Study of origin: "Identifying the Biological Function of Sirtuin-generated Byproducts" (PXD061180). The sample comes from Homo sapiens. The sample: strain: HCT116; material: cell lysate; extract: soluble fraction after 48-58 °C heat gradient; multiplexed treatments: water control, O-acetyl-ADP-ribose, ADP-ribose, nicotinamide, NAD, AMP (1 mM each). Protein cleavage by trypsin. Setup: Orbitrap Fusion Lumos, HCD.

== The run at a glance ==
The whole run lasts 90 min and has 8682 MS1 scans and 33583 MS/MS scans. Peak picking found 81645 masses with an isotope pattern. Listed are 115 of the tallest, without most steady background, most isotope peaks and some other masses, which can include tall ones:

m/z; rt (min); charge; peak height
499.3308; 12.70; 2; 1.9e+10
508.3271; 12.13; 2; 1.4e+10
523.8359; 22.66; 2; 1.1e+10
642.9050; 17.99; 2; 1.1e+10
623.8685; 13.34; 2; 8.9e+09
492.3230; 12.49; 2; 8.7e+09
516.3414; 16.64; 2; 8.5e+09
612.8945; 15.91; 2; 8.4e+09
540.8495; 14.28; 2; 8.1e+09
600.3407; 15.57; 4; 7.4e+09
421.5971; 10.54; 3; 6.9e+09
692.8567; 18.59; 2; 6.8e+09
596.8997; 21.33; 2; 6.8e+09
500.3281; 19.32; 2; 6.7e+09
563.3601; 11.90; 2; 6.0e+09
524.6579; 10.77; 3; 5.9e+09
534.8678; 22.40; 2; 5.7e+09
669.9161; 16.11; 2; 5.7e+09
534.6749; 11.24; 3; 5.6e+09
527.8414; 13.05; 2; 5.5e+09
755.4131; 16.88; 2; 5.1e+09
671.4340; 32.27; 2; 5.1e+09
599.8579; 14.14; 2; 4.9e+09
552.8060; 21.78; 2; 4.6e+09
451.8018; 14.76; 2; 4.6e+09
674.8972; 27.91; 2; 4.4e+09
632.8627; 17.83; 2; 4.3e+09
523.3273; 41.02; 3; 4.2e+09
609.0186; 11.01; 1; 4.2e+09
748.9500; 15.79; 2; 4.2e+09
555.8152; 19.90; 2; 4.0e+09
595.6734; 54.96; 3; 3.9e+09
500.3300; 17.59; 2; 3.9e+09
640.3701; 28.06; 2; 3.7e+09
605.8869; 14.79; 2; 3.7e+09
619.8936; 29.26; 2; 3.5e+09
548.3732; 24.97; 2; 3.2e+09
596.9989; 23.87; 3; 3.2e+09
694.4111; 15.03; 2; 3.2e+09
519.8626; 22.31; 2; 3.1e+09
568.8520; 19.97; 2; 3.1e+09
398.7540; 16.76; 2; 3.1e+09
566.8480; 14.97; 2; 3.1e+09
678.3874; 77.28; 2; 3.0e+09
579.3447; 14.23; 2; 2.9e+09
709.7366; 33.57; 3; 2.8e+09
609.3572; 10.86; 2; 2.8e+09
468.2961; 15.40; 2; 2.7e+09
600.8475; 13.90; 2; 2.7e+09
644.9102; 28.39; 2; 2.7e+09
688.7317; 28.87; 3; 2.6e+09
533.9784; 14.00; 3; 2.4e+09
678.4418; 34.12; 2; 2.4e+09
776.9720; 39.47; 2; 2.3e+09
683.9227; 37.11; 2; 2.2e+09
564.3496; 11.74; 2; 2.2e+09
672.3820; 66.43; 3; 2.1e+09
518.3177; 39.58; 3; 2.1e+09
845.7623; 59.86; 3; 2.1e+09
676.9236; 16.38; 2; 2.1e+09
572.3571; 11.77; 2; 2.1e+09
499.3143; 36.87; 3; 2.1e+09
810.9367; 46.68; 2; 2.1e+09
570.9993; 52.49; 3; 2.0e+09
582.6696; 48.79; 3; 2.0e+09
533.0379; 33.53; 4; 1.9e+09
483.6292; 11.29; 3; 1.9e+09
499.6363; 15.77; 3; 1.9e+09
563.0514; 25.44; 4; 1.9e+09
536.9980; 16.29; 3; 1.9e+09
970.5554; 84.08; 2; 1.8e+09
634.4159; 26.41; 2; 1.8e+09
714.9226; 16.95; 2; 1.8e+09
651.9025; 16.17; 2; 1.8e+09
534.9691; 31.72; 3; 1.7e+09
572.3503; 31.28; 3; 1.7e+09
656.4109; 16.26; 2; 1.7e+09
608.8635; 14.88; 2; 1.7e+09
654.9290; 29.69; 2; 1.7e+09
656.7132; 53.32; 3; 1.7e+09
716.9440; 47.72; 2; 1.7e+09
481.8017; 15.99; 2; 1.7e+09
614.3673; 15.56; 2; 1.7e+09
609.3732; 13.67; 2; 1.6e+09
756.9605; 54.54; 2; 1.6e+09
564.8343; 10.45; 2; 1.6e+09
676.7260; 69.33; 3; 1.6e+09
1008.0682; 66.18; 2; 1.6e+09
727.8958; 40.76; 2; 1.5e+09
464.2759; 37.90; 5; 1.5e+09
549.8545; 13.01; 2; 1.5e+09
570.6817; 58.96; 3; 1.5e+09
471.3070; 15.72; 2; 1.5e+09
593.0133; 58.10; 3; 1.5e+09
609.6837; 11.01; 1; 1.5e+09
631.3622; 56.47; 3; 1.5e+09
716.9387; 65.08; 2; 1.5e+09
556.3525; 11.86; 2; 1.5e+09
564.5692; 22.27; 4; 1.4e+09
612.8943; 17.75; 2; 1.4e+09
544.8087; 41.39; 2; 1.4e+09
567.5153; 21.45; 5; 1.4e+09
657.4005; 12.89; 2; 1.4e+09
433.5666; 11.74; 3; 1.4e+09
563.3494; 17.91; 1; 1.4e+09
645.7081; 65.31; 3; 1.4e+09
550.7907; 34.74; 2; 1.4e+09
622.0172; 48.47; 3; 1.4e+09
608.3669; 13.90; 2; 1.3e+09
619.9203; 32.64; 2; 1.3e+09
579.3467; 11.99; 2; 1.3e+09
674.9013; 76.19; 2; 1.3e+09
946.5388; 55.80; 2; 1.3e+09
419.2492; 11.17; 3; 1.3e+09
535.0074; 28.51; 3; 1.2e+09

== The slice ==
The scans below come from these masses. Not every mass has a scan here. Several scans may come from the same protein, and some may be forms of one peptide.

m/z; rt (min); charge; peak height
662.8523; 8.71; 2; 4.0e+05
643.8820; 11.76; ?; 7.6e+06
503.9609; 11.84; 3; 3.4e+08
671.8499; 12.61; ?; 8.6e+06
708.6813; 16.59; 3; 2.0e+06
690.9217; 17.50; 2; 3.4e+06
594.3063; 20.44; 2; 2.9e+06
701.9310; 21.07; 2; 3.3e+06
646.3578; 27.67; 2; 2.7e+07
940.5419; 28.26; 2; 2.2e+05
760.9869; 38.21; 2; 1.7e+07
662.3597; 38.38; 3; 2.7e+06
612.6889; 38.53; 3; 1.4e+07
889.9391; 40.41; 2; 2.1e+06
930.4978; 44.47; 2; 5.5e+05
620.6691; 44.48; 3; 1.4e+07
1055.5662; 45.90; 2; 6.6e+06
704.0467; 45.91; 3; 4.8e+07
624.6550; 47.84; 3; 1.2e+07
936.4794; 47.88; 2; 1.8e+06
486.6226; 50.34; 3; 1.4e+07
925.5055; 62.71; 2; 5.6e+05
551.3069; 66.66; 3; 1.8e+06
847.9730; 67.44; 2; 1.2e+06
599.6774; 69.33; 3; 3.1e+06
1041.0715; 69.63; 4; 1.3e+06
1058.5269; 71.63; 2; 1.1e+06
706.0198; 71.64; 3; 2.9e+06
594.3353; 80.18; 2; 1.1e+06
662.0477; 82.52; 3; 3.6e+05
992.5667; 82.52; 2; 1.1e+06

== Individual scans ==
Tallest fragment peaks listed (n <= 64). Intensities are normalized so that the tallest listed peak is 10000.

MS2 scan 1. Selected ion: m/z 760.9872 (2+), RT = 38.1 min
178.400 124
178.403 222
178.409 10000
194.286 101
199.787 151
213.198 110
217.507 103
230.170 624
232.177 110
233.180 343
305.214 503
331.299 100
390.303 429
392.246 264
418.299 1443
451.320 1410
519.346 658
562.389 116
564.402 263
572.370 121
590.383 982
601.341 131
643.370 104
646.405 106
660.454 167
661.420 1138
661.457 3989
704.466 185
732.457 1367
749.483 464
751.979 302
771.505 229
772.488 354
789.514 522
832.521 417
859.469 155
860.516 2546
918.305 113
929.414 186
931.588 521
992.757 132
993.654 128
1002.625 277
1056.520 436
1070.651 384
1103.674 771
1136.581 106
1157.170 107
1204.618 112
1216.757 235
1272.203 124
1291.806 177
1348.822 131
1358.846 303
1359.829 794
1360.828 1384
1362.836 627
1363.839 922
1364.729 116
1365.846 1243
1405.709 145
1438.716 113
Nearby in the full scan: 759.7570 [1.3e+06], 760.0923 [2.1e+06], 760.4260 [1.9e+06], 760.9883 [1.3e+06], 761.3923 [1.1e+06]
Annotated peaks:
451.320  y(1)+ +K[TMTpro]
564.402  y(2)+ +L
661.457  y(3)+ +P
789.514  y(4)+ +Q
931.588  y(6)+ +AA
1002.625  y(7)+ +A
1103.674  y(8)+ +T
418.299  b(1)+ +[TMTpro]-L
519.346  b(2)+ +T
590.383  b(3)+ +A
661.420  b(4)+ +A
732.457  b(5)+ +A
860.516  b(6)+ +Q
1070.651  b(8)+ +PL
771.505  y(4)-H2O+
772.488  y(4)-NH3+
572.370  b(3)-H2O+
390.303  a(1)+
562.389  a(3)+
704.466  a(5)+
832.521  a(6)+
751.979  prec-H2O++
305.214  intact tag
Suggested sequence: [TMTpro]-LTAAAQPLK[TMTpro] 99%

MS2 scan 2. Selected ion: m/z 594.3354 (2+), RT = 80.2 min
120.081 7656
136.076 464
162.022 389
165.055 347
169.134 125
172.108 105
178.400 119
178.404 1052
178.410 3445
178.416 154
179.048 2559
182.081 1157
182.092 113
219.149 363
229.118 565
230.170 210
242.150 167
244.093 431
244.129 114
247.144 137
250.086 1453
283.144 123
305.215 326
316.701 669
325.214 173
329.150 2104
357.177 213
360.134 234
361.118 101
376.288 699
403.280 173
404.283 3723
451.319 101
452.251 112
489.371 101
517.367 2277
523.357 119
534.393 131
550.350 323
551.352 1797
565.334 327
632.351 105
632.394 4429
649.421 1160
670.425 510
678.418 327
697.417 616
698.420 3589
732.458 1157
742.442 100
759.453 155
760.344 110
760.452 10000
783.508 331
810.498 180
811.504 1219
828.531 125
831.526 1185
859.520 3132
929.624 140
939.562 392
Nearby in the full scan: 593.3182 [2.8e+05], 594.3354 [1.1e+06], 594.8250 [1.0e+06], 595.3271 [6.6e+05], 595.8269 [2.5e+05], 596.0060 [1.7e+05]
Annotated peaks:
182.081  y(1)+ +Y
329.150  y(2)+ +F
404.283  b(1)+ +[TMTpro]-V
517.367  b(2)+ +L
632.394  b(3)+ +D
760.452  b(4)+ +Q
859.520  b(5)+ +V
742.442  b(4)-H2O+
376.288  a(1)+
489.371  a(2)+
732.458  a(4)+
831.526  a(5)+
219.149  internal VF-CO
229.118  internal LD
244.093  internal DQ
247.144  internal VF
357.177  internal LDQ
120.081  F immonium
136.076  Y immonium
305.215  intact tag
Suggested sequence: [TMTpro]-VLDQVFY 98%

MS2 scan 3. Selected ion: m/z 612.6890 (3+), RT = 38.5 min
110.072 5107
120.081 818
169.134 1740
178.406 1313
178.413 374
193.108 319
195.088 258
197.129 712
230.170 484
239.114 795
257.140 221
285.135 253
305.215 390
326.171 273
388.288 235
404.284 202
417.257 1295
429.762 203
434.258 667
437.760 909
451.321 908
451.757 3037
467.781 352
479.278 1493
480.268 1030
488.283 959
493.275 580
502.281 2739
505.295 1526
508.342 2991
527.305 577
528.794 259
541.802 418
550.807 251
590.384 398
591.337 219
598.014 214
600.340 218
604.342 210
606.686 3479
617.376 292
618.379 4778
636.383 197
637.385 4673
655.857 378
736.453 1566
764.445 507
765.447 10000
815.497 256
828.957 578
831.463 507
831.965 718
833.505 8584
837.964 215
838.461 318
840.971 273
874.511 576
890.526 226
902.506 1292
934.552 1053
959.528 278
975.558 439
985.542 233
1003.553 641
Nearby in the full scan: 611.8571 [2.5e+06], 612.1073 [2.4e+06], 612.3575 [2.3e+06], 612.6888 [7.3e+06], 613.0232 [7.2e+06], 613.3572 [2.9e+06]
Annotated peaks:
451.321  y(1)+ +K[TMTpro]
508.342  y(2)+ +G
637.385  y(3)+ +E
736.453  y(4)+ +V
833.505  y(5)+ +P
417.257  y(5)++
934.552  y(6)+ +T
467.781  y(6)++
434.258  b(1)+ +[TMTpro]-E
505.295  b(2)+ +A
618.379  b(3)+ +L
765.447  b(4)+ +F
902.506  b(5)+ +H
451.757  b(5)++
1003.553  b(6)+ +T
502.281  b(6)++
550.807  b(7)++ +P
600.340  b(8)++ +V
815.497  y(5)-H2O+
527.305  y(7)-H2O++
985.542  b(6)-H2O+
493.275  b(6)-H2O++
541.802  b(7)-H2O++
591.337  b(8)-H2O++
655.857  b(9)-H2O++
590.384  a(3)+
874.511  a(5)+
975.558  a(6)+
606.686  prec-H2O+++
169.134  internal PV-CO
197.129  internal PV
239.114  internal HT
257.140  internal FH-CO
285.135  internal FH
326.171  internal PVE
110.072  H immonium
120.081  F immonium
305.215  intact tag
Suggested sequence: [TMTpro]-EALFHTPVEGK[TMTpro] 99%

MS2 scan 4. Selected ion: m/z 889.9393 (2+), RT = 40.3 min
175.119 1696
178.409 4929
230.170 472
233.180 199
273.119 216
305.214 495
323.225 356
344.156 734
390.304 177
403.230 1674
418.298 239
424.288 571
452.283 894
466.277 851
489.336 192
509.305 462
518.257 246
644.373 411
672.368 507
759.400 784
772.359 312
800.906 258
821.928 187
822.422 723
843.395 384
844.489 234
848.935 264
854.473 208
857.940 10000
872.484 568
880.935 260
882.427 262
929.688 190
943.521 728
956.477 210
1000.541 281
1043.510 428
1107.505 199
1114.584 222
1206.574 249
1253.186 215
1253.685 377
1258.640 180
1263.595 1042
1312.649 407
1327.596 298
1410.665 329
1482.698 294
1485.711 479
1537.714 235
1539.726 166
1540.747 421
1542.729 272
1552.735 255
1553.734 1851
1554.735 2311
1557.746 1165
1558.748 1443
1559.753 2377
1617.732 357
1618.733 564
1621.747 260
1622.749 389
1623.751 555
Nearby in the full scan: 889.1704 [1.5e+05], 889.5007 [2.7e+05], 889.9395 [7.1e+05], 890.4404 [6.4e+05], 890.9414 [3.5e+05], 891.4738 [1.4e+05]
Annotated peaks:
175.119  y(1)+ +R
403.230  y(3)+ +LD
518.257  y(4)+ +D
1107.505  y(10)+
1327.596  y(12)+ +GY
452.283  b(1)+ +[TMTpro]-F
509.305  b(2)+ +G
672.368  b(3)+ +Y
759.400  b(4)+ +S
872.484  b(5)+ +I
943.521  b(6)+ +A
1000.541  b(7)+ +G
1114.584  b(8)+ +N
273.119  y(2)-NH3+
772.359  y(7)-CH4SO+
843.395  y(8)-CH4SO+
956.477  y(9)-CH4SO+
1043.510  y(10)-CH4SO+
1206.574  y(11)-CH4SO+
1263.595  y(12)-CH4SO+
854.473  b(5)-H2O+
1312.649  b(10)-CH4SO+
424.288  a(1)+
644.373  a(3)+
844.489  a(5)+
857.940  prec-CH4SO++
880.935  prec-H2O++
305.214  intact tag
Suggested sequence: [TMTpro]-FGYSIAGNM[Oxidation]DLDR 99%

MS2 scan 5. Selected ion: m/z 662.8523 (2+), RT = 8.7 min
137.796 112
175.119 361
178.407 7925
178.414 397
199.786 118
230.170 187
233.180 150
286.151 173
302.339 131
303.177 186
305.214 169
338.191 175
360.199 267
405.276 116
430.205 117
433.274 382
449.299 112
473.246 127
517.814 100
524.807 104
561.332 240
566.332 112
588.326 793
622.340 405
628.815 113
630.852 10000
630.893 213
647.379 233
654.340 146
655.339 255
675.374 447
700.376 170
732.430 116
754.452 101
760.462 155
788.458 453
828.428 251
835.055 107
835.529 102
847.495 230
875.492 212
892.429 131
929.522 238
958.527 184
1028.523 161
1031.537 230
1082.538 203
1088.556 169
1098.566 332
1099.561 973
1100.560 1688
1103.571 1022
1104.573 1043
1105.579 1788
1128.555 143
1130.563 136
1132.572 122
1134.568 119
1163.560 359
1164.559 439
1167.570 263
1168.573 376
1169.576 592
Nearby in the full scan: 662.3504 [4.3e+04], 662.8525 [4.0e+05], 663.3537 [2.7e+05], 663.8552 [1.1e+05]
Annotated peaks:
175.119  y(1)+ +R
303.177  y(2)+ +Q
892.429  y(7)+
433.274  b(1)+ +[TMTpro]-Q
561.332  b(2)+ +Q
675.374  b(3)+ +N
788.458  b(4)+ +I
875.492  b(5)+ +S
286.151  y(2)-NH3+
473.246  y(4)-CH4SO+
700.376  y(6)-CH4SO+
828.428  y(7)-CH4SO+
958.527  b(6)-CH4SO+
1132.572  b(7)-H2O+
405.276  a(1)+
647.379  a(3)+
760.462  a(4)+
847.495  a(5)+
630.852  prec-CH4SO++
654.340  prec-NH3++
305.214  intact tag
Suggested sequence: [TMTpro]-QQNISM[Oxidation]QR 90%

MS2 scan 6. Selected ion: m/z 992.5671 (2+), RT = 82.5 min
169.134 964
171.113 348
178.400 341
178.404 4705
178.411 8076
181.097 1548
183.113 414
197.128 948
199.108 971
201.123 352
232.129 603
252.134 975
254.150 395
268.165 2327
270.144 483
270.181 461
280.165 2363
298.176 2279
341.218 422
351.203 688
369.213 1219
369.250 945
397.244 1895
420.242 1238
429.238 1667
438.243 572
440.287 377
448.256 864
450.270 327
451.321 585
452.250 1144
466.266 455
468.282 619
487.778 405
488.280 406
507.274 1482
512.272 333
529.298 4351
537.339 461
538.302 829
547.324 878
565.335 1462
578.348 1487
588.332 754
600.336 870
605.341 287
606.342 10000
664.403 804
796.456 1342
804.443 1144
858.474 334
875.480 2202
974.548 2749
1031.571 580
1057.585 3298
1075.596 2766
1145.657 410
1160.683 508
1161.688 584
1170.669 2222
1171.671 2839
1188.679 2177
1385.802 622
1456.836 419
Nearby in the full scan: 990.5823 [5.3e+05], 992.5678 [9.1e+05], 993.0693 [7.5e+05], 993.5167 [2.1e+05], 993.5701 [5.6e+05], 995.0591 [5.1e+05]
Annotated peaks:
232.129  y(2)+ +VN
529.298  y(5)+ +PTV
600.336  y(6)+ +A
796.456  y(8)+ +PV
420.242  b(1)+ +[TMTpro]-D
507.274  b(2)+ +S
606.342  b(3)+ +V
804.443  b(5)+ +PT
875.480  b(6)+ +A
974.548  b(7)+ +V
1075.596  b(8)+ +T
1188.679  b(9)+ +I
512.272  y(5)-NH3+
588.332  b(3)-H2O+
1057.585  b(8)-H2O+
1170.669  b(9)-H2O+
578.348  a(3)+
1160.683  a(9)+
169.134  internal VP-CO
171.113  internal AV
181.097  internal PT-H2O
183.113  internal VT-H2O
197.128  internal VP
199.108  internal PT
201.123  internal VT
252.134  internal PTA-H2O
268.165  internal PVA
270.144  internal PTA
280.165  internal VPT-H2O
298.176  internal VPT
369.213  internal VPTA
397.244  internal PTVV
466.266  internal PVAPT
565.335  internal PVAPTV
1161.688  a(9)+ iso1
1171.671  b(9)-H2O+ iso1
Suggested sequence: [TMTpro]-DSVPTAVTIPVAPTVVN 99%

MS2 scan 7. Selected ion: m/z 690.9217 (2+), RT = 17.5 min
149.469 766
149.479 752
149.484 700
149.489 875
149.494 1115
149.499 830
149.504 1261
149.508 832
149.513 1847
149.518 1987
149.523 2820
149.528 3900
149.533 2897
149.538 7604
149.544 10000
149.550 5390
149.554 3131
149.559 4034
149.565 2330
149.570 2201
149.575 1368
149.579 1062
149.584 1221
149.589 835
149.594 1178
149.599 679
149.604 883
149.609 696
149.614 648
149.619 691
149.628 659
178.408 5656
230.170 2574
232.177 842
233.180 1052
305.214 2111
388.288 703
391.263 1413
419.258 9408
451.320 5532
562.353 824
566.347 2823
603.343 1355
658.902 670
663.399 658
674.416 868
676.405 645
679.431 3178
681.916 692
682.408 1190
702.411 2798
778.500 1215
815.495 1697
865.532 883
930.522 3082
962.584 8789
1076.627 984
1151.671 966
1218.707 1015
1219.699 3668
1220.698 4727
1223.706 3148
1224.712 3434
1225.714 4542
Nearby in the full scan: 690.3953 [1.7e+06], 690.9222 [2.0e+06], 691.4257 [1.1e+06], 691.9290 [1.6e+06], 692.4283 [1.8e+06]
Annotated peaks:
451.320  y(1)+ +K[TMTpro]
566.347  y(2)+ +D
679.431  y(3)+ +I
778.500  y(4)+ +V
865.532  y(5)+ +S
962.584  y(6)+ +P
419.258  b(1)+ +[TMTpro]-N
603.343  b(3)+ +PS
702.411  b(4)+ +V
815.495  b(5)+ +I
930.522  b(6)+ +D
391.263  a(1)+
674.416  a(4)+
681.916  prec-H2O++
682.408  prec-NH3++
305.214  intact tag
Suggested sequence: [TMTpro]-NPSVIDK[TMTpro] 99%

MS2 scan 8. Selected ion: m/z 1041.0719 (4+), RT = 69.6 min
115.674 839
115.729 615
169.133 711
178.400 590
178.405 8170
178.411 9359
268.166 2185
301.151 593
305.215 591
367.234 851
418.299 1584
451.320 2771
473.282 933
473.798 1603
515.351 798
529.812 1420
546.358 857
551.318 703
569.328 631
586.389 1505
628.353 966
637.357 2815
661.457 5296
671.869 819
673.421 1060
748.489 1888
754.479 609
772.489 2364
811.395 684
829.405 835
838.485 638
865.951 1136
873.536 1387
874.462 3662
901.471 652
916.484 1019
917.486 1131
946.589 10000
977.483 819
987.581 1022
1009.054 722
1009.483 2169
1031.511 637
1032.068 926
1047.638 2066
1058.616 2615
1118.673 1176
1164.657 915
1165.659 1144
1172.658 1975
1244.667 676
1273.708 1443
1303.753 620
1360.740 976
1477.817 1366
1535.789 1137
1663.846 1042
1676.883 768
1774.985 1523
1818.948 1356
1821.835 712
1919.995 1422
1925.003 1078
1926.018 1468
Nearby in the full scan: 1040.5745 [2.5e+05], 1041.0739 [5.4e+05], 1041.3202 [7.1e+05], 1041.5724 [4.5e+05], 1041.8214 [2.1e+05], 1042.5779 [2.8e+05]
Annotated peaks:
451.320  y(1)+ +K[TMTpro]
661.457  y(3)+ +PI
748.489  y(4)+ +S
946.589  y(6)+ +PT
473.798  y(6)++
1047.638  y(7)+ +T
1118.673  y(8)+ +A
1303.753  y(10)+ +GQ
1477.817  y(12)+ +SS
1774.985  y(15)+ +PTV
515.351  b(2)+ +[TMTpro]-PL
586.389  b(3)+ +A
673.421  b(4)+ +S
772.489  b(5)+ +V
873.536  b(6)+ +T
987.581  b(7)+ +N
1058.616  b(8)+ +A
1172.658  b(9)+ +N
1273.708  b(10)+ +T
1360.740  b(11)+ +S
1676.883  b(14)+ +STQ
1818.948  b(16)+ +AA
754.479  b(5)-H2O+
268.166  internal APV
301.151  internal TQA
367.234  internal PVAV
569.328  internal PVAVTT
305.215  intact tag
Suggested sequence: [TMTpro]-PLASVTNANTSSTQAAPVAVTTPTVSSGQATPTSPIK[TMTpro] 98%

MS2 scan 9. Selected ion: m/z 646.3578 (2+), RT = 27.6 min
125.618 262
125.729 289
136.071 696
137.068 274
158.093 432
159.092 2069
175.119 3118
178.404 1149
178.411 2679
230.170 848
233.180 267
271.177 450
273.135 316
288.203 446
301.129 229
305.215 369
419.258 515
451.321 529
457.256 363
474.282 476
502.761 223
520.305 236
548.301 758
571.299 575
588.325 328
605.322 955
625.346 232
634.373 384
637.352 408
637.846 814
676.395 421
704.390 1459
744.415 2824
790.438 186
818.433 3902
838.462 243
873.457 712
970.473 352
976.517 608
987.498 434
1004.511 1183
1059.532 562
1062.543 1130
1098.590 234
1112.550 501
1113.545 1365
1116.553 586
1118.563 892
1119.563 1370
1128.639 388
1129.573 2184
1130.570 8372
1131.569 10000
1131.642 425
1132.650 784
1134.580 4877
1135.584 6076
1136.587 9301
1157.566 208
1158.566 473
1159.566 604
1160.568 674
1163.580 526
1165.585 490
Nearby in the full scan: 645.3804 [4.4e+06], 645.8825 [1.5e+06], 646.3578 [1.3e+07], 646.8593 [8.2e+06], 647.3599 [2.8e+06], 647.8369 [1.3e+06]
Annotated peaks:
175.119  y(1)+ +R
288.203  y(2)+ +L
474.282  y(3)+ +W
588.325  y(4)+ +N
744.415  y(6)+ +GV
873.457  y(7)+ +E
419.258  b(1)+ +[TMTpro]-N
548.301  b(2)+ +E
605.322  b(3)+ +G
704.390  b(4)+ +V
818.433  b(5)+ +N
1004.511  b(6)+ +W
158.093  y(1)-NH3+
271.177  y(2)-NH3+
457.256  y(3)-NH3+
571.299  y(4)-NH3+
520.305  a(2)+
676.395  a(4)+
790.438  a(5)+
976.517  a(6)+
637.352  prec-H2O++
637.846  prec-NH3++
159.092  W immonium
305.215  intact tag
Suggested sequence: [TMTpro]-NEGVNWLR 99%

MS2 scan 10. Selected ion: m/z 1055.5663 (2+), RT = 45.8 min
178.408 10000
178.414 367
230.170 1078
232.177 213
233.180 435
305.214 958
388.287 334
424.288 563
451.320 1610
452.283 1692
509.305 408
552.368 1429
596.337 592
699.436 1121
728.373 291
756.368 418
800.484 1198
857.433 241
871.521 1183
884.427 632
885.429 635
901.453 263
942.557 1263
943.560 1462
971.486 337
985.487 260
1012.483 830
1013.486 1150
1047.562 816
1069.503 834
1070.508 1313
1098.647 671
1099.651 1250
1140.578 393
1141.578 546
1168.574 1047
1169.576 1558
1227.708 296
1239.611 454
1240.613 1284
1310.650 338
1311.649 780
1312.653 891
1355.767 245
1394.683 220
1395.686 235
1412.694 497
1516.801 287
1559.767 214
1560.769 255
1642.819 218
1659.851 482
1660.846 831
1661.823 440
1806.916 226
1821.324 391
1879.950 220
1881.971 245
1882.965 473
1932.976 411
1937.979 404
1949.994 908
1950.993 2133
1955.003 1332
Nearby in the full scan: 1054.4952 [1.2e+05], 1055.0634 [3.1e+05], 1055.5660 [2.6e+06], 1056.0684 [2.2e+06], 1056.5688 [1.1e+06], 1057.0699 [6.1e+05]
Annotated peaks:
451.320  y(1)+ +K[TMTpro]
552.368  y(2)+ +T
699.436  y(3)+ +F
800.484  y(4)+ +T
871.521  y(5)+ +A
942.557  y(6)+ +A
1098.647  y(8)+ +GV
452.283  b(1)+ +[TMTpro]-F
509.305  b(2)+ +G
596.337  b(3)+ +S
756.368  b(4)+ +C[Carbamidomethyl]
884.427  b(5)+ +Q
1012.483  b(6)+ +Q
1069.503  b(7)+ +G
1168.574  b(8)+ +V
1239.611  b(9)+ +A
1310.650  b(10)+ +A
424.288  a(1)+
728.373  a(4)+
1140.578  a(8)+
305.214  intact tag
885.429  b(5)+ iso1
943.560  y(6)+ iso1
1141.578  a(8)+ iso1
Suggested sequence: [TMTpro]-FGSC[Carbamidomethyl]QQGVAATFTK[TMTpro] 99%

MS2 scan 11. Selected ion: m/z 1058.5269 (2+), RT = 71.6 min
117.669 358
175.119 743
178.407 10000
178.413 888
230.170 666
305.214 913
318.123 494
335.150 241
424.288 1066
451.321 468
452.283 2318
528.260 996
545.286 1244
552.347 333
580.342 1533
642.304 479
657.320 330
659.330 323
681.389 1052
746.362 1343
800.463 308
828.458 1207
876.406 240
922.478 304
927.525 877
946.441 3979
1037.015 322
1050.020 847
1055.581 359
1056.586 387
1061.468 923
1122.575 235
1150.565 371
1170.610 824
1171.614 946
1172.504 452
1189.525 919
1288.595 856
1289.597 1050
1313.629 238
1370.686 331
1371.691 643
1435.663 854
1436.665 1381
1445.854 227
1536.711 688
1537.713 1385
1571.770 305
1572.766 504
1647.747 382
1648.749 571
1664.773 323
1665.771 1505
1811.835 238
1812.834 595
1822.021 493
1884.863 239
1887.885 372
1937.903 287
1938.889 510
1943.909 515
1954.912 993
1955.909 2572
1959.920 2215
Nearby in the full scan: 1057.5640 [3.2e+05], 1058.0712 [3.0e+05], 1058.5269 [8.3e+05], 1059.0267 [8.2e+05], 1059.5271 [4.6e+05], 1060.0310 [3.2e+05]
Annotated peaks:
175.119  y(1)+ +R
335.150  y(2)+ +C[Carbamidomethyl]
545.286  y(4)+ +PL
659.330  y(5)+ +N
746.362  y(6)+ +S
946.441  y(8)+ +AE
1061.468  y(9)+ +D
1189.525  y(10)+ +Q
1288.595  y(11)+ +V
1435.663  y(12)+ +F
1536.711  y(13)+ +T
1664.773  y(14)+ +Q
452.283  b(1)+ +[TMTpro]-F
580.342  b(2)+ +Q
681.389  b(3)+ +T
828.458  b(4)+ +F
927.525  b(5)+ +V
1055.581  b(6)+ +Q
1170.610  b(7)+ +D
1370.686  b(9)+ +AE
1571.770  b(11)+ +SN
318.123  y(2)-NH3+
528.260  y(4)-NH3+
642.304  y(5)-NH3+
1172.504  y(10)-NH3+
1647.747  y(14)-NH3+
424.288  a(1)+
552.347  a(2)+
800.463  a(4)+
1050.020  prec-NH3++
305.214  intact tag
1056.586  b(6)+ iso1
1171.614  b(7)+ iso1
1289.597  y(11)+ iso1
1436.665  y(12)+ iso1
1572.766  b(11)+ iso1
1648.749  y(14)-NH3+ iso1
Suggested sequence: [TMTpro]-FQTFVQDAESNPLC[Carbamidomethyl]R 99%

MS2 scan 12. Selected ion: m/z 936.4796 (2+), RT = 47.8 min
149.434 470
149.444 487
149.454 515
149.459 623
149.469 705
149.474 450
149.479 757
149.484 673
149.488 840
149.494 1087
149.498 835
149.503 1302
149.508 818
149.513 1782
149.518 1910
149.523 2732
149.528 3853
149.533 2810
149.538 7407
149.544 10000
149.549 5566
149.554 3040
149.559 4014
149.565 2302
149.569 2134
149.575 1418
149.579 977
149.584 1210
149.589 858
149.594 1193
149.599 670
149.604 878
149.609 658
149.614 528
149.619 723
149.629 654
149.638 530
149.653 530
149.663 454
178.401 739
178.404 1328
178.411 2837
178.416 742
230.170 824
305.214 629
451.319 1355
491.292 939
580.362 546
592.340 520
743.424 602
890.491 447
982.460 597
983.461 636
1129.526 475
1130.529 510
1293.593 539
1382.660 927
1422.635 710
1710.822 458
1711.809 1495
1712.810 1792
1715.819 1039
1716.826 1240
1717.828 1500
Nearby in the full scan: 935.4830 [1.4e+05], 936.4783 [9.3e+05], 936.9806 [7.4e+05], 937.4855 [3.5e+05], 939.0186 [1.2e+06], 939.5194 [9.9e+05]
Annotated peaks:
451.319  y(1)+ +K[TMTpro]
580.362  y(2)+ +E
743.424  y(3)+ +Y
890.491  y(4)+ +F
491.292  b(1)+ +[TMTpro]-W
592.340  b(2)+ +T
982.460  b(5)+ +C[Carbamidomethyl]TE
1129.526  b(6)+ +F
305.214  intact tag
983.461  b(5)+ iso1
1130.529  b(6)+ iso1
Suggested sequence: [TMTpro]-WTC[Carbamidomethyl]TEFYEK[TMTpro] 90%

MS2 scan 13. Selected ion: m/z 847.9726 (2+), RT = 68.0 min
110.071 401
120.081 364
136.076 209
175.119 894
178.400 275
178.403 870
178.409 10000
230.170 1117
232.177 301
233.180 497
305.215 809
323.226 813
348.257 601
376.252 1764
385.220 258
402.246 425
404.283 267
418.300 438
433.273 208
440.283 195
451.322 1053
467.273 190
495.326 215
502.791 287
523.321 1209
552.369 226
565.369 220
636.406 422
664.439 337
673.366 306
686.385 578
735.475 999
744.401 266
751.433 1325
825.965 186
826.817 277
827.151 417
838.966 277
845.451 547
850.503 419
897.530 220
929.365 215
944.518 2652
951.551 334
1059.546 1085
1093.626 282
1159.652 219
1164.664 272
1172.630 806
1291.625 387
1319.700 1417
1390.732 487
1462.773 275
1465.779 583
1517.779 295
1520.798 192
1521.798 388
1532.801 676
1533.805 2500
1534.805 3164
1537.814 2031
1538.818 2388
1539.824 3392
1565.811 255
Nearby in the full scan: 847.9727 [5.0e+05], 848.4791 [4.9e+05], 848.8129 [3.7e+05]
Annotated peaks:
175.119  y(1)+ +R
402.246  y(3)+ +NI
673.366  y(6)+ +AAE
744.401  y(7)+ +A
845.451  y(8)+ +T
944.518  y(9)+ +V
1059.546  y(10)+ +D
1172.630  y(11)+ +I
1319.700  y(12)+ +F
376.252  b(1)+ +[TMTpro]-A
523.321  b(2)+ +F
636.406  b(3)+ +I
751.433  b(4)+ +D
850.503  b(5)+ +V
951.551  b(6)+ +T
1093.626  b(8)+ +AA
1164.664  b(9)+ +A
385.220  y(3)-NH3+
1390.732  b(11)-NH3+
348.257  a(1)+
495.326  a(2)+
838.966  prec-H2O++
120.081  F immonium
305.215  intact tag
Suggested sequence: [TMTpro]-AFIDVTAAAENIR 99%

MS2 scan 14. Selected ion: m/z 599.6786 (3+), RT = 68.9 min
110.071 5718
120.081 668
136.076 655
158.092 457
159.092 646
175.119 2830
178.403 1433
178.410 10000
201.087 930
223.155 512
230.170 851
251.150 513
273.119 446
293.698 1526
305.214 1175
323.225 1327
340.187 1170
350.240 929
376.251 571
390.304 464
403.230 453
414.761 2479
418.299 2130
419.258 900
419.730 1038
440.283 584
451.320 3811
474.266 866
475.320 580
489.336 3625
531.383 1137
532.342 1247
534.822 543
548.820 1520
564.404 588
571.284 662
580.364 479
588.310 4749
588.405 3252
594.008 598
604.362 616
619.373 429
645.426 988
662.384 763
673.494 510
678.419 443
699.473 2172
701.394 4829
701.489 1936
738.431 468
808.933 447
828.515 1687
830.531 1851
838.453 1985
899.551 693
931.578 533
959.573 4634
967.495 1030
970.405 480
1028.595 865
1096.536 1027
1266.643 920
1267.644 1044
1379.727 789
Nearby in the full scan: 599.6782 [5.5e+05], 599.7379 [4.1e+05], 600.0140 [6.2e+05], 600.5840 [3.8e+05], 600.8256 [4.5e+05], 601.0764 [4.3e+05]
Annotated peaks:
175.119  y(1)+ +R
403.230  y(3)+ +LD
474.266  y(4)+ +A
588.310  y(5)+ +N
701.394  y(6)+ +L
838.453  y(7)+ +H
419.730  y(7)++
967.495  y(8)+ +E
1096.536  y(9)+ +E
1266.643  y(11)+ +GL
1379.727  y(12)+ +L
418.299  b(1)+ +[TMTpro]-L
531.383  b(2)+ +L
588.405  b(3)+ +G
701.489  b(4)+ +L
830.531  b(5)+ +E
959.573  b(6)+ +E
548.820  b(7)++ +H
662.384  b(9)++ +LN
158.092  y(1)-NH3+
273.119  y(2)-NH3+
571.284  y(5)-NH3+
390.304  a(1)+
673.494  a(4)+
931.578  a(6)+
594.008  prec-NH3+++
223.155  internal HL-CO
251.150  internal HL
110.071  H immonium
305.214  intact tag
1267.644  y(11)+ iso1
Suggested sequence: [TMTpro]-LLGLEEHLNALDR 99%

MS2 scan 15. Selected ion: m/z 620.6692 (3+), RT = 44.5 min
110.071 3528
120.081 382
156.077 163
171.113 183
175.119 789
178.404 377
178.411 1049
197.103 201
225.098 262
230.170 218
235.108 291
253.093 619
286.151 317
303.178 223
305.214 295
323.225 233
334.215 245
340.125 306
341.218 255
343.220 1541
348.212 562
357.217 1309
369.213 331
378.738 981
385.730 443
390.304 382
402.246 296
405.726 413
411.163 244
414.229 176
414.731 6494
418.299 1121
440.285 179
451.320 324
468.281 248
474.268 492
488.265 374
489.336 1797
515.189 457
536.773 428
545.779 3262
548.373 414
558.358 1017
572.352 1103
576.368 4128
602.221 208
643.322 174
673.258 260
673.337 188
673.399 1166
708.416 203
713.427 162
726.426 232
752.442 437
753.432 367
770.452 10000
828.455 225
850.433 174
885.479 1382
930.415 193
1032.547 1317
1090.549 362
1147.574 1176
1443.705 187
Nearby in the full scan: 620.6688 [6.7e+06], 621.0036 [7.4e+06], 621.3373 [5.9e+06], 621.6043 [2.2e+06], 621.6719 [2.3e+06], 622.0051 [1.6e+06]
Annotated peaks:
175.119  y(1)+ +R
303.178  y(2)+ +Q
402.246  y(3)+ +V
572.352  y(5)+ +GL
673.399  y(6)+ +T
770.452  y(7)+ +P
385.730  y(7)++
885.479  y(8)+ +D
1032.547  y(9)+ +F
1147.574  y(10)+ +D
418.299  b(1)+ +[TMTpro]-I
489.336  b(2)+ +A
576.368  b(3)+ +S
713.427  b(4)+ +H
357.217  b(4)++
828.455  b(5)+ +D
414.731  b(5)++
488.265  b(6)++ +F
1090.549  b(7)+ +D
545.779  b(7)++
673.337  b(10)++ +PTG
286.151  y(2)-NH3+
752.442  y(7)-H2O+
753.432  y(7)-NH3+
558.358  b(3)-H2O+
348.212  b(4)-H2O++
405.726  b(5)-H2O++
536.773  b(7)-H2O++
390.304  a(1)+
548.373  a(3)+
171.113  internal GL
197.103  internal SH-CO
225.098  internal SH
253.093  internal HD
340.125  internal SHD
341.218  internal LVQ
369.213  internal PTGL
411.163  internal ASHD
468.281  internal PTGLV
515.189  internal HDFD
110.071  H immonium
120.081  F immonium
305.214  intact tag
Suggested sequence: [TMTpro]-IASHDFDPTGLVQR 99%

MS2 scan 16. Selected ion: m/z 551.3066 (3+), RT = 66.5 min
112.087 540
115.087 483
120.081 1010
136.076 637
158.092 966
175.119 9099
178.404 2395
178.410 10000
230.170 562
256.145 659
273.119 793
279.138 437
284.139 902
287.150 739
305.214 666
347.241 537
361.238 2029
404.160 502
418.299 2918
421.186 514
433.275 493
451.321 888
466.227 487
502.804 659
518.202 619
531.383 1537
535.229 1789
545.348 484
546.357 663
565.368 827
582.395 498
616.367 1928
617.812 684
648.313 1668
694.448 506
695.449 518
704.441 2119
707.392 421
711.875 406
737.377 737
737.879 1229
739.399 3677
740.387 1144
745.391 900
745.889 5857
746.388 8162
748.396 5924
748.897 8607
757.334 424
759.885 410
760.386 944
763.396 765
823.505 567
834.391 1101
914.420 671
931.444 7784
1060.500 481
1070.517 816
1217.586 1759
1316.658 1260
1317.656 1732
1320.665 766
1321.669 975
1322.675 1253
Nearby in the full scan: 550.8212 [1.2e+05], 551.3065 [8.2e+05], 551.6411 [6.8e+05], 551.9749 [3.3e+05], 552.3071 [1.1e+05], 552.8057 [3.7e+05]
Annotated peaks:
175.119  y(1)+ +R
421.186  y(3)+ +MD
535.229  y(4)+ +N
648.313  y(5)+ +L
834.391  y(6)+ +W
931.444  y(7)+ +P
466.227  y(7)++
617.812  y(9)++ +FR
418.299  b(1)+ +[TMTpro]-L
565.368  b(2)+ +F
361.238  b(3)++ +R
502.804  b(5)++ +PW
616.367  b(7)++ +LN
739.399  b(9)++ +MD
158.092  y(1)-NH3+
273.119  y(2)-NH3+
404.160  y(3)-NH3+
518.202  y(4)-NH3+
914.420  y(7)-NH3+
1070.517  y(8)-NH3+
1217.586  y(9)-NH3+
704.441  b(3)-NH3+
757.334  internal PWLNMD
112.087  R-NH3 immonium
120.081  F immonium
305.214  intact tag
Suggested sequence: [TMTpro]-LFRPWLNMDR 99%

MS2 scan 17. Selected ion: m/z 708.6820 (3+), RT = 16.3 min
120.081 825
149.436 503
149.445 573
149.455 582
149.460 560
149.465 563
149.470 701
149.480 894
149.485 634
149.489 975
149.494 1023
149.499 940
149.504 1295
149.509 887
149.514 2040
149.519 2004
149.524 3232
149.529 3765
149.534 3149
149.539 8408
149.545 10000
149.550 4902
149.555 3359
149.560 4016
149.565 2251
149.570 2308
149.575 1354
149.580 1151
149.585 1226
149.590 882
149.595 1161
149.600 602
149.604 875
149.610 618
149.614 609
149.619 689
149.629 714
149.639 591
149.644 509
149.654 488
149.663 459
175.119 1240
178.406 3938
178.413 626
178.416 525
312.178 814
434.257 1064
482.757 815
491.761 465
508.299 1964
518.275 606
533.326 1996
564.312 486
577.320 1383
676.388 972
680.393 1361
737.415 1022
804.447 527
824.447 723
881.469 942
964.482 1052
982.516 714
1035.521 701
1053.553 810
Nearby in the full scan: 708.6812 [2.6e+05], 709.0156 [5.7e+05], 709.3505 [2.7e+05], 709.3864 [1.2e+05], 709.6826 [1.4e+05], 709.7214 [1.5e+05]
Annotated peaks: none made
Suggested sequence: unassigned

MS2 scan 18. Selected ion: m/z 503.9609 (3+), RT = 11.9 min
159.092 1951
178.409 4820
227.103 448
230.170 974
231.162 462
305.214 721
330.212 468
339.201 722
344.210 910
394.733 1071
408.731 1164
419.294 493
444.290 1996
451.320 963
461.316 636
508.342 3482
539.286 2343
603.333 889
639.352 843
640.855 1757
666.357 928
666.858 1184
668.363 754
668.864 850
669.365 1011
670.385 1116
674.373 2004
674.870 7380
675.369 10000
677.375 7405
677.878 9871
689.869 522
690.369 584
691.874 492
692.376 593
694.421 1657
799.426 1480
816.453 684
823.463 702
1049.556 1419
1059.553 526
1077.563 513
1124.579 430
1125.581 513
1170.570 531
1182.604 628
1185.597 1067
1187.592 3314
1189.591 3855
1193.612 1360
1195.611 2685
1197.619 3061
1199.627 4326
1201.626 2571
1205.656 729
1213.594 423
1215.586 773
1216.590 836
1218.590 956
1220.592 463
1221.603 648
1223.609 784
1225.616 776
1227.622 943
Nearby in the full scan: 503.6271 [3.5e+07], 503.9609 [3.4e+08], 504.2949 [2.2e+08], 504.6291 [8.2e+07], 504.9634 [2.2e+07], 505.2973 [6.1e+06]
Annotated peaks:
451.320  y(1)+ +K[TMTpro]
508.342  y(2)+ +G
694.421  y(3)+ +W
823.463  y(4)+ +E
1049.556  y(6)+ +PE
461.316  b(1)+ +[TMTpro]-R
231.162  b(1)++
344.210  b(3)++ +PE
816.453  b(4)+ +E
408.731  b(4)++
1059.553  b(6)+ +WG
339.201  y(3)-NH3++
670.385  b(3)-NH3+
799.426  b(4)-NH3+
159.092  W immonium
305.214  intact tag
Suggested sequence: [TMTpro]-RPEEWGK[TMTpro] 99%

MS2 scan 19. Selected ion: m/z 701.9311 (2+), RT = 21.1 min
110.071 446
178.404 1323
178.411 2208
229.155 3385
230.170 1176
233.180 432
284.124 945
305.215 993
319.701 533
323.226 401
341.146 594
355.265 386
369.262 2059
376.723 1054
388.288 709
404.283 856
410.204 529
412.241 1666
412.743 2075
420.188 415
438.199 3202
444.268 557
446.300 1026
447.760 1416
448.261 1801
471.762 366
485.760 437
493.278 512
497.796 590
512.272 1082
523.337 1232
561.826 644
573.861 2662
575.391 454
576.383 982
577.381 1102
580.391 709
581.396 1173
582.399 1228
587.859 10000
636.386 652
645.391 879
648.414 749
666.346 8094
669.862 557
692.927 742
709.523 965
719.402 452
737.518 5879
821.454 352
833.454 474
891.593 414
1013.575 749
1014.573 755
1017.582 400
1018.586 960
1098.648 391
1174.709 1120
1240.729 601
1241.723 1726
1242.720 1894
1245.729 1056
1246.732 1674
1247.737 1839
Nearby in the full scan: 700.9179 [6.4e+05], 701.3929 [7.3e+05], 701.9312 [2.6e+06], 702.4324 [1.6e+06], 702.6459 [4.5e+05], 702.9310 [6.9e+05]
Annotated peaks:
229.155  y(2)+ +PL
512.272  y(5)+ +PGE
666.346  y(7)+ +PG
737.518  b(1)+ +[TMTpro]-K[TMTpro]
891.593  b(3)+ +PG
523.337  b(5)++ +PG
1174.709  b(6)+ +E
587.859  b(6)++
636.386  b(7)++ +P
709.523  a(1)+
692.927  prec-H2O++
284.124  internal PGE
341.146  internal GPGE
438.199  internal PGPGE
305.215  intact tag
Suggested sequence: [TMTpro]-K[TMTpro]PGPGEPL 90%

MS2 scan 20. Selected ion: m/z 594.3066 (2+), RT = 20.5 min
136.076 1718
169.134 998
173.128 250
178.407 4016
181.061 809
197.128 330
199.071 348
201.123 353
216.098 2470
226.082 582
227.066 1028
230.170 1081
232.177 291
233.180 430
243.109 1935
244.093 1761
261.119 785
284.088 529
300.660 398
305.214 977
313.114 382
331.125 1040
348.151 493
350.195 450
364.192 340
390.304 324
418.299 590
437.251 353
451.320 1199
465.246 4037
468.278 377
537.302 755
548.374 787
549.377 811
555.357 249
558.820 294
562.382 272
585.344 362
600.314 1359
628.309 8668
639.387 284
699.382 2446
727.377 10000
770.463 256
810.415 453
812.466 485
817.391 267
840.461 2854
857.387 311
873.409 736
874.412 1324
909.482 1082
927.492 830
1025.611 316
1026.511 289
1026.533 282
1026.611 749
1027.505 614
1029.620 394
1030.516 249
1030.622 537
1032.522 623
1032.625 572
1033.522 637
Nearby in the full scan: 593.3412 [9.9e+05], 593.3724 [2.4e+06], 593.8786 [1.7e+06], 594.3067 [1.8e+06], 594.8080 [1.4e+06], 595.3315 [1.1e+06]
Annotated peaks:
261.119  y(2)+ +QN
348.151  y(3)+ +S
465.246  b(1)+ +[TMTpro]-C[Carbamidomethyl]
628.309  b(2)+ +Y
727.377  b(3)+ +V
840.461  b(4)+ +L
927.492  b(5)+ +S
243.109  y(2)-H2O+
244.093  y(2)-NH3+
331.125  y(3)-NH3+
909.482  b(5)-H2O+
437.251  a(1)+
600.314  a(2)+
699.382  a(3)+
812.466  a(4)+
173.128  internal LS-CO
201.123  internal LS
216.098  internal SQ
136.076  Y immonium
305.214  intact tag
Suggested sequence: [TMTpro]-C[Carbamidomethyl]YVLSQN 95%

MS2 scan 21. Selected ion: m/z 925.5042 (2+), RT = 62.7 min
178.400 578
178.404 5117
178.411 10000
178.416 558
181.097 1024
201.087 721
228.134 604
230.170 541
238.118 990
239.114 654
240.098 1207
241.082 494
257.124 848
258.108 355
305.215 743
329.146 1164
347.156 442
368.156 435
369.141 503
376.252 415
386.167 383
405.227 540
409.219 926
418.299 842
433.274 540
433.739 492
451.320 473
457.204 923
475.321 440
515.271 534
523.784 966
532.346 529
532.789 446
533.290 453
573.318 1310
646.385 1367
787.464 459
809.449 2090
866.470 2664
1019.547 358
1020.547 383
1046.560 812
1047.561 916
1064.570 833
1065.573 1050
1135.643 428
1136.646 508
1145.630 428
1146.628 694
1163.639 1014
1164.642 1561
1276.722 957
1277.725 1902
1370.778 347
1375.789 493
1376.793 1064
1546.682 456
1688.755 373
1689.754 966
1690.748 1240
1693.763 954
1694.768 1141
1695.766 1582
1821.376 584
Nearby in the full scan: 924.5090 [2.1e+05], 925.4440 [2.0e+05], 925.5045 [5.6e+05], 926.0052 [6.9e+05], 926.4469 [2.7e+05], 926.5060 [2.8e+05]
Annotated peaks:
347.156  y(3)+ +QEA
418.299  b(1)+ +[TMTpro]-L
475.321  b(2)+ +G
532.346  b(3)+ +G
646.385  b(4)+ +N
809.449  b(5)+ +Y
866.470  b(6)+ +G
1064.570  b(8)+ +PT
1163.639  b(9)+ +V
1276.722  b(10)+ +L
1375.789  b(11)+ +V
201.087  y(2)-H2O+
329.146  y(3)-H2O+
457.204  y(4)-H2O+
1046.560  b(8)-H2O+
1145.630  b(9)-H2O+
1135.643  a(9)+
368.156  internal QQE-H2O
386.167  internal QQE
305.215  intact tag
1047.561  b(8)-H2O+ iso1
1065.573  b(8)+ iso1
1136.646  a(9)+ iso1
Suggested sequence: [TMTpro]-LGGNYGPTVLVQQEA 99%

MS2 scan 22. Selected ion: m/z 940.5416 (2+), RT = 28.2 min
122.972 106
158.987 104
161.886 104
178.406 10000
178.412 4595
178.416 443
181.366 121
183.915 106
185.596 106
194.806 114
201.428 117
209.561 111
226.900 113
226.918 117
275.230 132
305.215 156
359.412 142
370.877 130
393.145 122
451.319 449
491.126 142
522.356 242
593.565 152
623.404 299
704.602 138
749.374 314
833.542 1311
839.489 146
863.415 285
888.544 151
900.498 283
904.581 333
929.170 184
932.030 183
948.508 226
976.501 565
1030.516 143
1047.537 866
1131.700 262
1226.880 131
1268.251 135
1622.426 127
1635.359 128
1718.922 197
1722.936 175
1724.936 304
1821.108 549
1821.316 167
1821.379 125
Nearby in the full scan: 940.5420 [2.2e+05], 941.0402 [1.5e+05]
Annotated peaks:
451.319  y(1)+ +K[TMTpro]
522.356  y(2)+ +A
623.404  y(3)+ +T
833.542  y(5)+ +PI
904.581  y(6)+ +A
1131.700  y(8)+ +NL
749.374  b(4)+
863.415  b(5)+ +N
976.501  b(6)+ +L
1047.537  b(7)+ +A
1030.516  b(7)-NH3+
948.508  a(6)+
932.030  prec-NH3++
305.215  intact tag
Suggested sequence: [TMTpro]-SNQDNLAPITAK[TMTpro] 99%

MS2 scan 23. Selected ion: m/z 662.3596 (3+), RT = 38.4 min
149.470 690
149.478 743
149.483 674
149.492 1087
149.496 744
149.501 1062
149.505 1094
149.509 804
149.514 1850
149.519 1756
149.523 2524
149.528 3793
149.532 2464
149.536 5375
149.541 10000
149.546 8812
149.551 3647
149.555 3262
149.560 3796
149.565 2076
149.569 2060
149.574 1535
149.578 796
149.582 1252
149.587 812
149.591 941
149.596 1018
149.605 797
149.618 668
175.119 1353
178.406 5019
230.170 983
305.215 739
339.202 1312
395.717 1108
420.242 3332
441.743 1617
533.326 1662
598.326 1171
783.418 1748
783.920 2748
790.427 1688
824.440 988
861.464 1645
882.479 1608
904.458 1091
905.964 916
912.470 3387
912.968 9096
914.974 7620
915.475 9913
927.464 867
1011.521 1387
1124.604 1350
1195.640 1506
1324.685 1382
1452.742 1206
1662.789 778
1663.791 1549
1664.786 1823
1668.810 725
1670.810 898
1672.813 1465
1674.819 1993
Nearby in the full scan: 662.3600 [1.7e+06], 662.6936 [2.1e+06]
Annotated peaks:
175.119  y(1)+ +R
912.470  y(7)+
1011.521  y(8)+ +V
1124.604  y(9)+ +L
1195.640  y(10)+ +A
598.326  y(10)++
790.427  b(4)+
861.464  b(5)+ +A
305.215  intact tag
Suggested sequence: [TMTpro]-EEINALVQELGFYR 90%

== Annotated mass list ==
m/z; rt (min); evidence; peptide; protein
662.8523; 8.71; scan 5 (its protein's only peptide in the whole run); [TMTpro]-QQNISM[Oxidation]QR; PCM1 (rests on one peptide)
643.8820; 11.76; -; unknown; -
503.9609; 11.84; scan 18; [TMTpro]-RPEEWGK[TMTpro]; VPS25
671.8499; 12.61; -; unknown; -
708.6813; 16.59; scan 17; unknown; -
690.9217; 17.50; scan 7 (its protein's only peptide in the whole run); [TMTpro]-NPSVIDK[TMTpro]; TIMMDC1 (rests on one peptide)
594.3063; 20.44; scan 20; [TMTpro]-C[Carbamidomethyl]YVLSQN; ITGA6
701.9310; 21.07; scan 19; [TMTpro]-K[TMTpro]PGPGEPL; BCAT2
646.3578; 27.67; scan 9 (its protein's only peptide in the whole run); [TMTpro]-NEGVNWLR; CHMP1A (rests on one peptide)
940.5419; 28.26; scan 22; [TMTpro]-SNQDNLAPITAK[TMTpro]; ITGA6
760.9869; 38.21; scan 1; [TMTpro]-LTAAAQPLK[TMTpro]; TKFC
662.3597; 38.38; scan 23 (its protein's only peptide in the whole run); [TMTpro]-EEINALVQELGFYR; SELENOM (rests on one peptide)
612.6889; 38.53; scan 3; [TMTpro]-EALFHTPVEGK[TMTpro]; GRPEL1
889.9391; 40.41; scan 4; [TMTpro]-FGYSIAGNM[Oxidation]DLDR; ITGA6
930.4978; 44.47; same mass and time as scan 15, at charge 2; [TMTpro]-IASHDFDPTGLVQR; a variant or close relative of ARHGEF12
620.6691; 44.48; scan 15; [TMTpro]-IASHDFDPTGLVQR; a variant or close relative of ARHGEF12
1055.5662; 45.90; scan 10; [TMTpro]-FGSC[Carbamidomethyl]QQGVAATFTK[TMTpro]; ITGA6
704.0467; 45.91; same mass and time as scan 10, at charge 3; [TMTpro]-FGSC[Carbamidomethyl]QQGVAATFTK[TMTpro]; ITGA6
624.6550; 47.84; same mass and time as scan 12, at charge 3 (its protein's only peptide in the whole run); [TMTpro]-WTC[Carbamidomethyl]TEFYEK[TMTpro]; TSC22D1 (rests on one peptide)
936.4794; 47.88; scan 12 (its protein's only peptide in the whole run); [TMTpro]-WTC[Carbamidomethyl]TEFYEK[TMTpro]; TSC22D1 (rests on one peptide)
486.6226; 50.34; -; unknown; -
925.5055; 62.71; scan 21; [TMTpro]-LGGNYGPTVLVQQEA; BCAT2
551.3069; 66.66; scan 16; [TMTpro]-LFRPWLNMDR; BCAT2
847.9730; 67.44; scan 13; [TMTpro]-AFIDVTAAAENIR; ITGA6
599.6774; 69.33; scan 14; [TMTpro]-LLGLEEHLNALDR; TKFC
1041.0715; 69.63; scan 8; [TMTpro]-PLASVTNANTSSTQAAPVAVTTPTVSSGQATPTSPIK[TMTpro]; PPP1R12A
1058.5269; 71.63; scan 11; [TMTpro]-FQTFVQDAESNPLC[Carbamidomethyl]R; ARHGEF12
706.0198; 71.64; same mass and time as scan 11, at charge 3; [TMTpro]-FQTFVQDAESNPLC[Carbamidomethyl]R; ARHGEF12
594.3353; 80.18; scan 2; [TMTpro]-VLDQVFY; ARHGEF12
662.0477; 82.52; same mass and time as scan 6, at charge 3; [TMTpro]-DSVPTAVTIPVAPTVVN; PPP1R12A
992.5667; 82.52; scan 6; [TMTpro]-DSVPTAVTIPVAPTVVN; PPP1R12A

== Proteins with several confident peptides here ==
- Scans 1 and 14: 2 peptides of Triokinase/FMN cyclase (TKFC, Q3LXA3). These scans cover residues 385-397 and 455-463 of its 575 residues.
- Scans 2, 11 and 15: 3 peptides of Rho guanine nucleotide exchange factor 12 (ARHGEF12, Q9NZN5) or of its close relatives.
- Scans 4, 10, 13, 20 and 22: 5 peptides of Integrin alpha-6 (ITGA6, P23229). These scans cover residues 154-160, 185-198, 471-483, 816-827 and 1016-1028 of its 1130 residues.
- Scans 6 and 8: 2 peptides of Protein phosphatase 1 regulatory subunit 12A (PPP1R12A, O14974). These scans cover residues 376-412 and 624-640 of its 1030 residues.
- Scans 16, 19 and 21: 3 peptides of Branched-chain-amino-acid aminotransferase, mitochondrial (BCAT2, O15382). These scans cover residues 48-55, 117-126 and 230-244 of its 392 residues.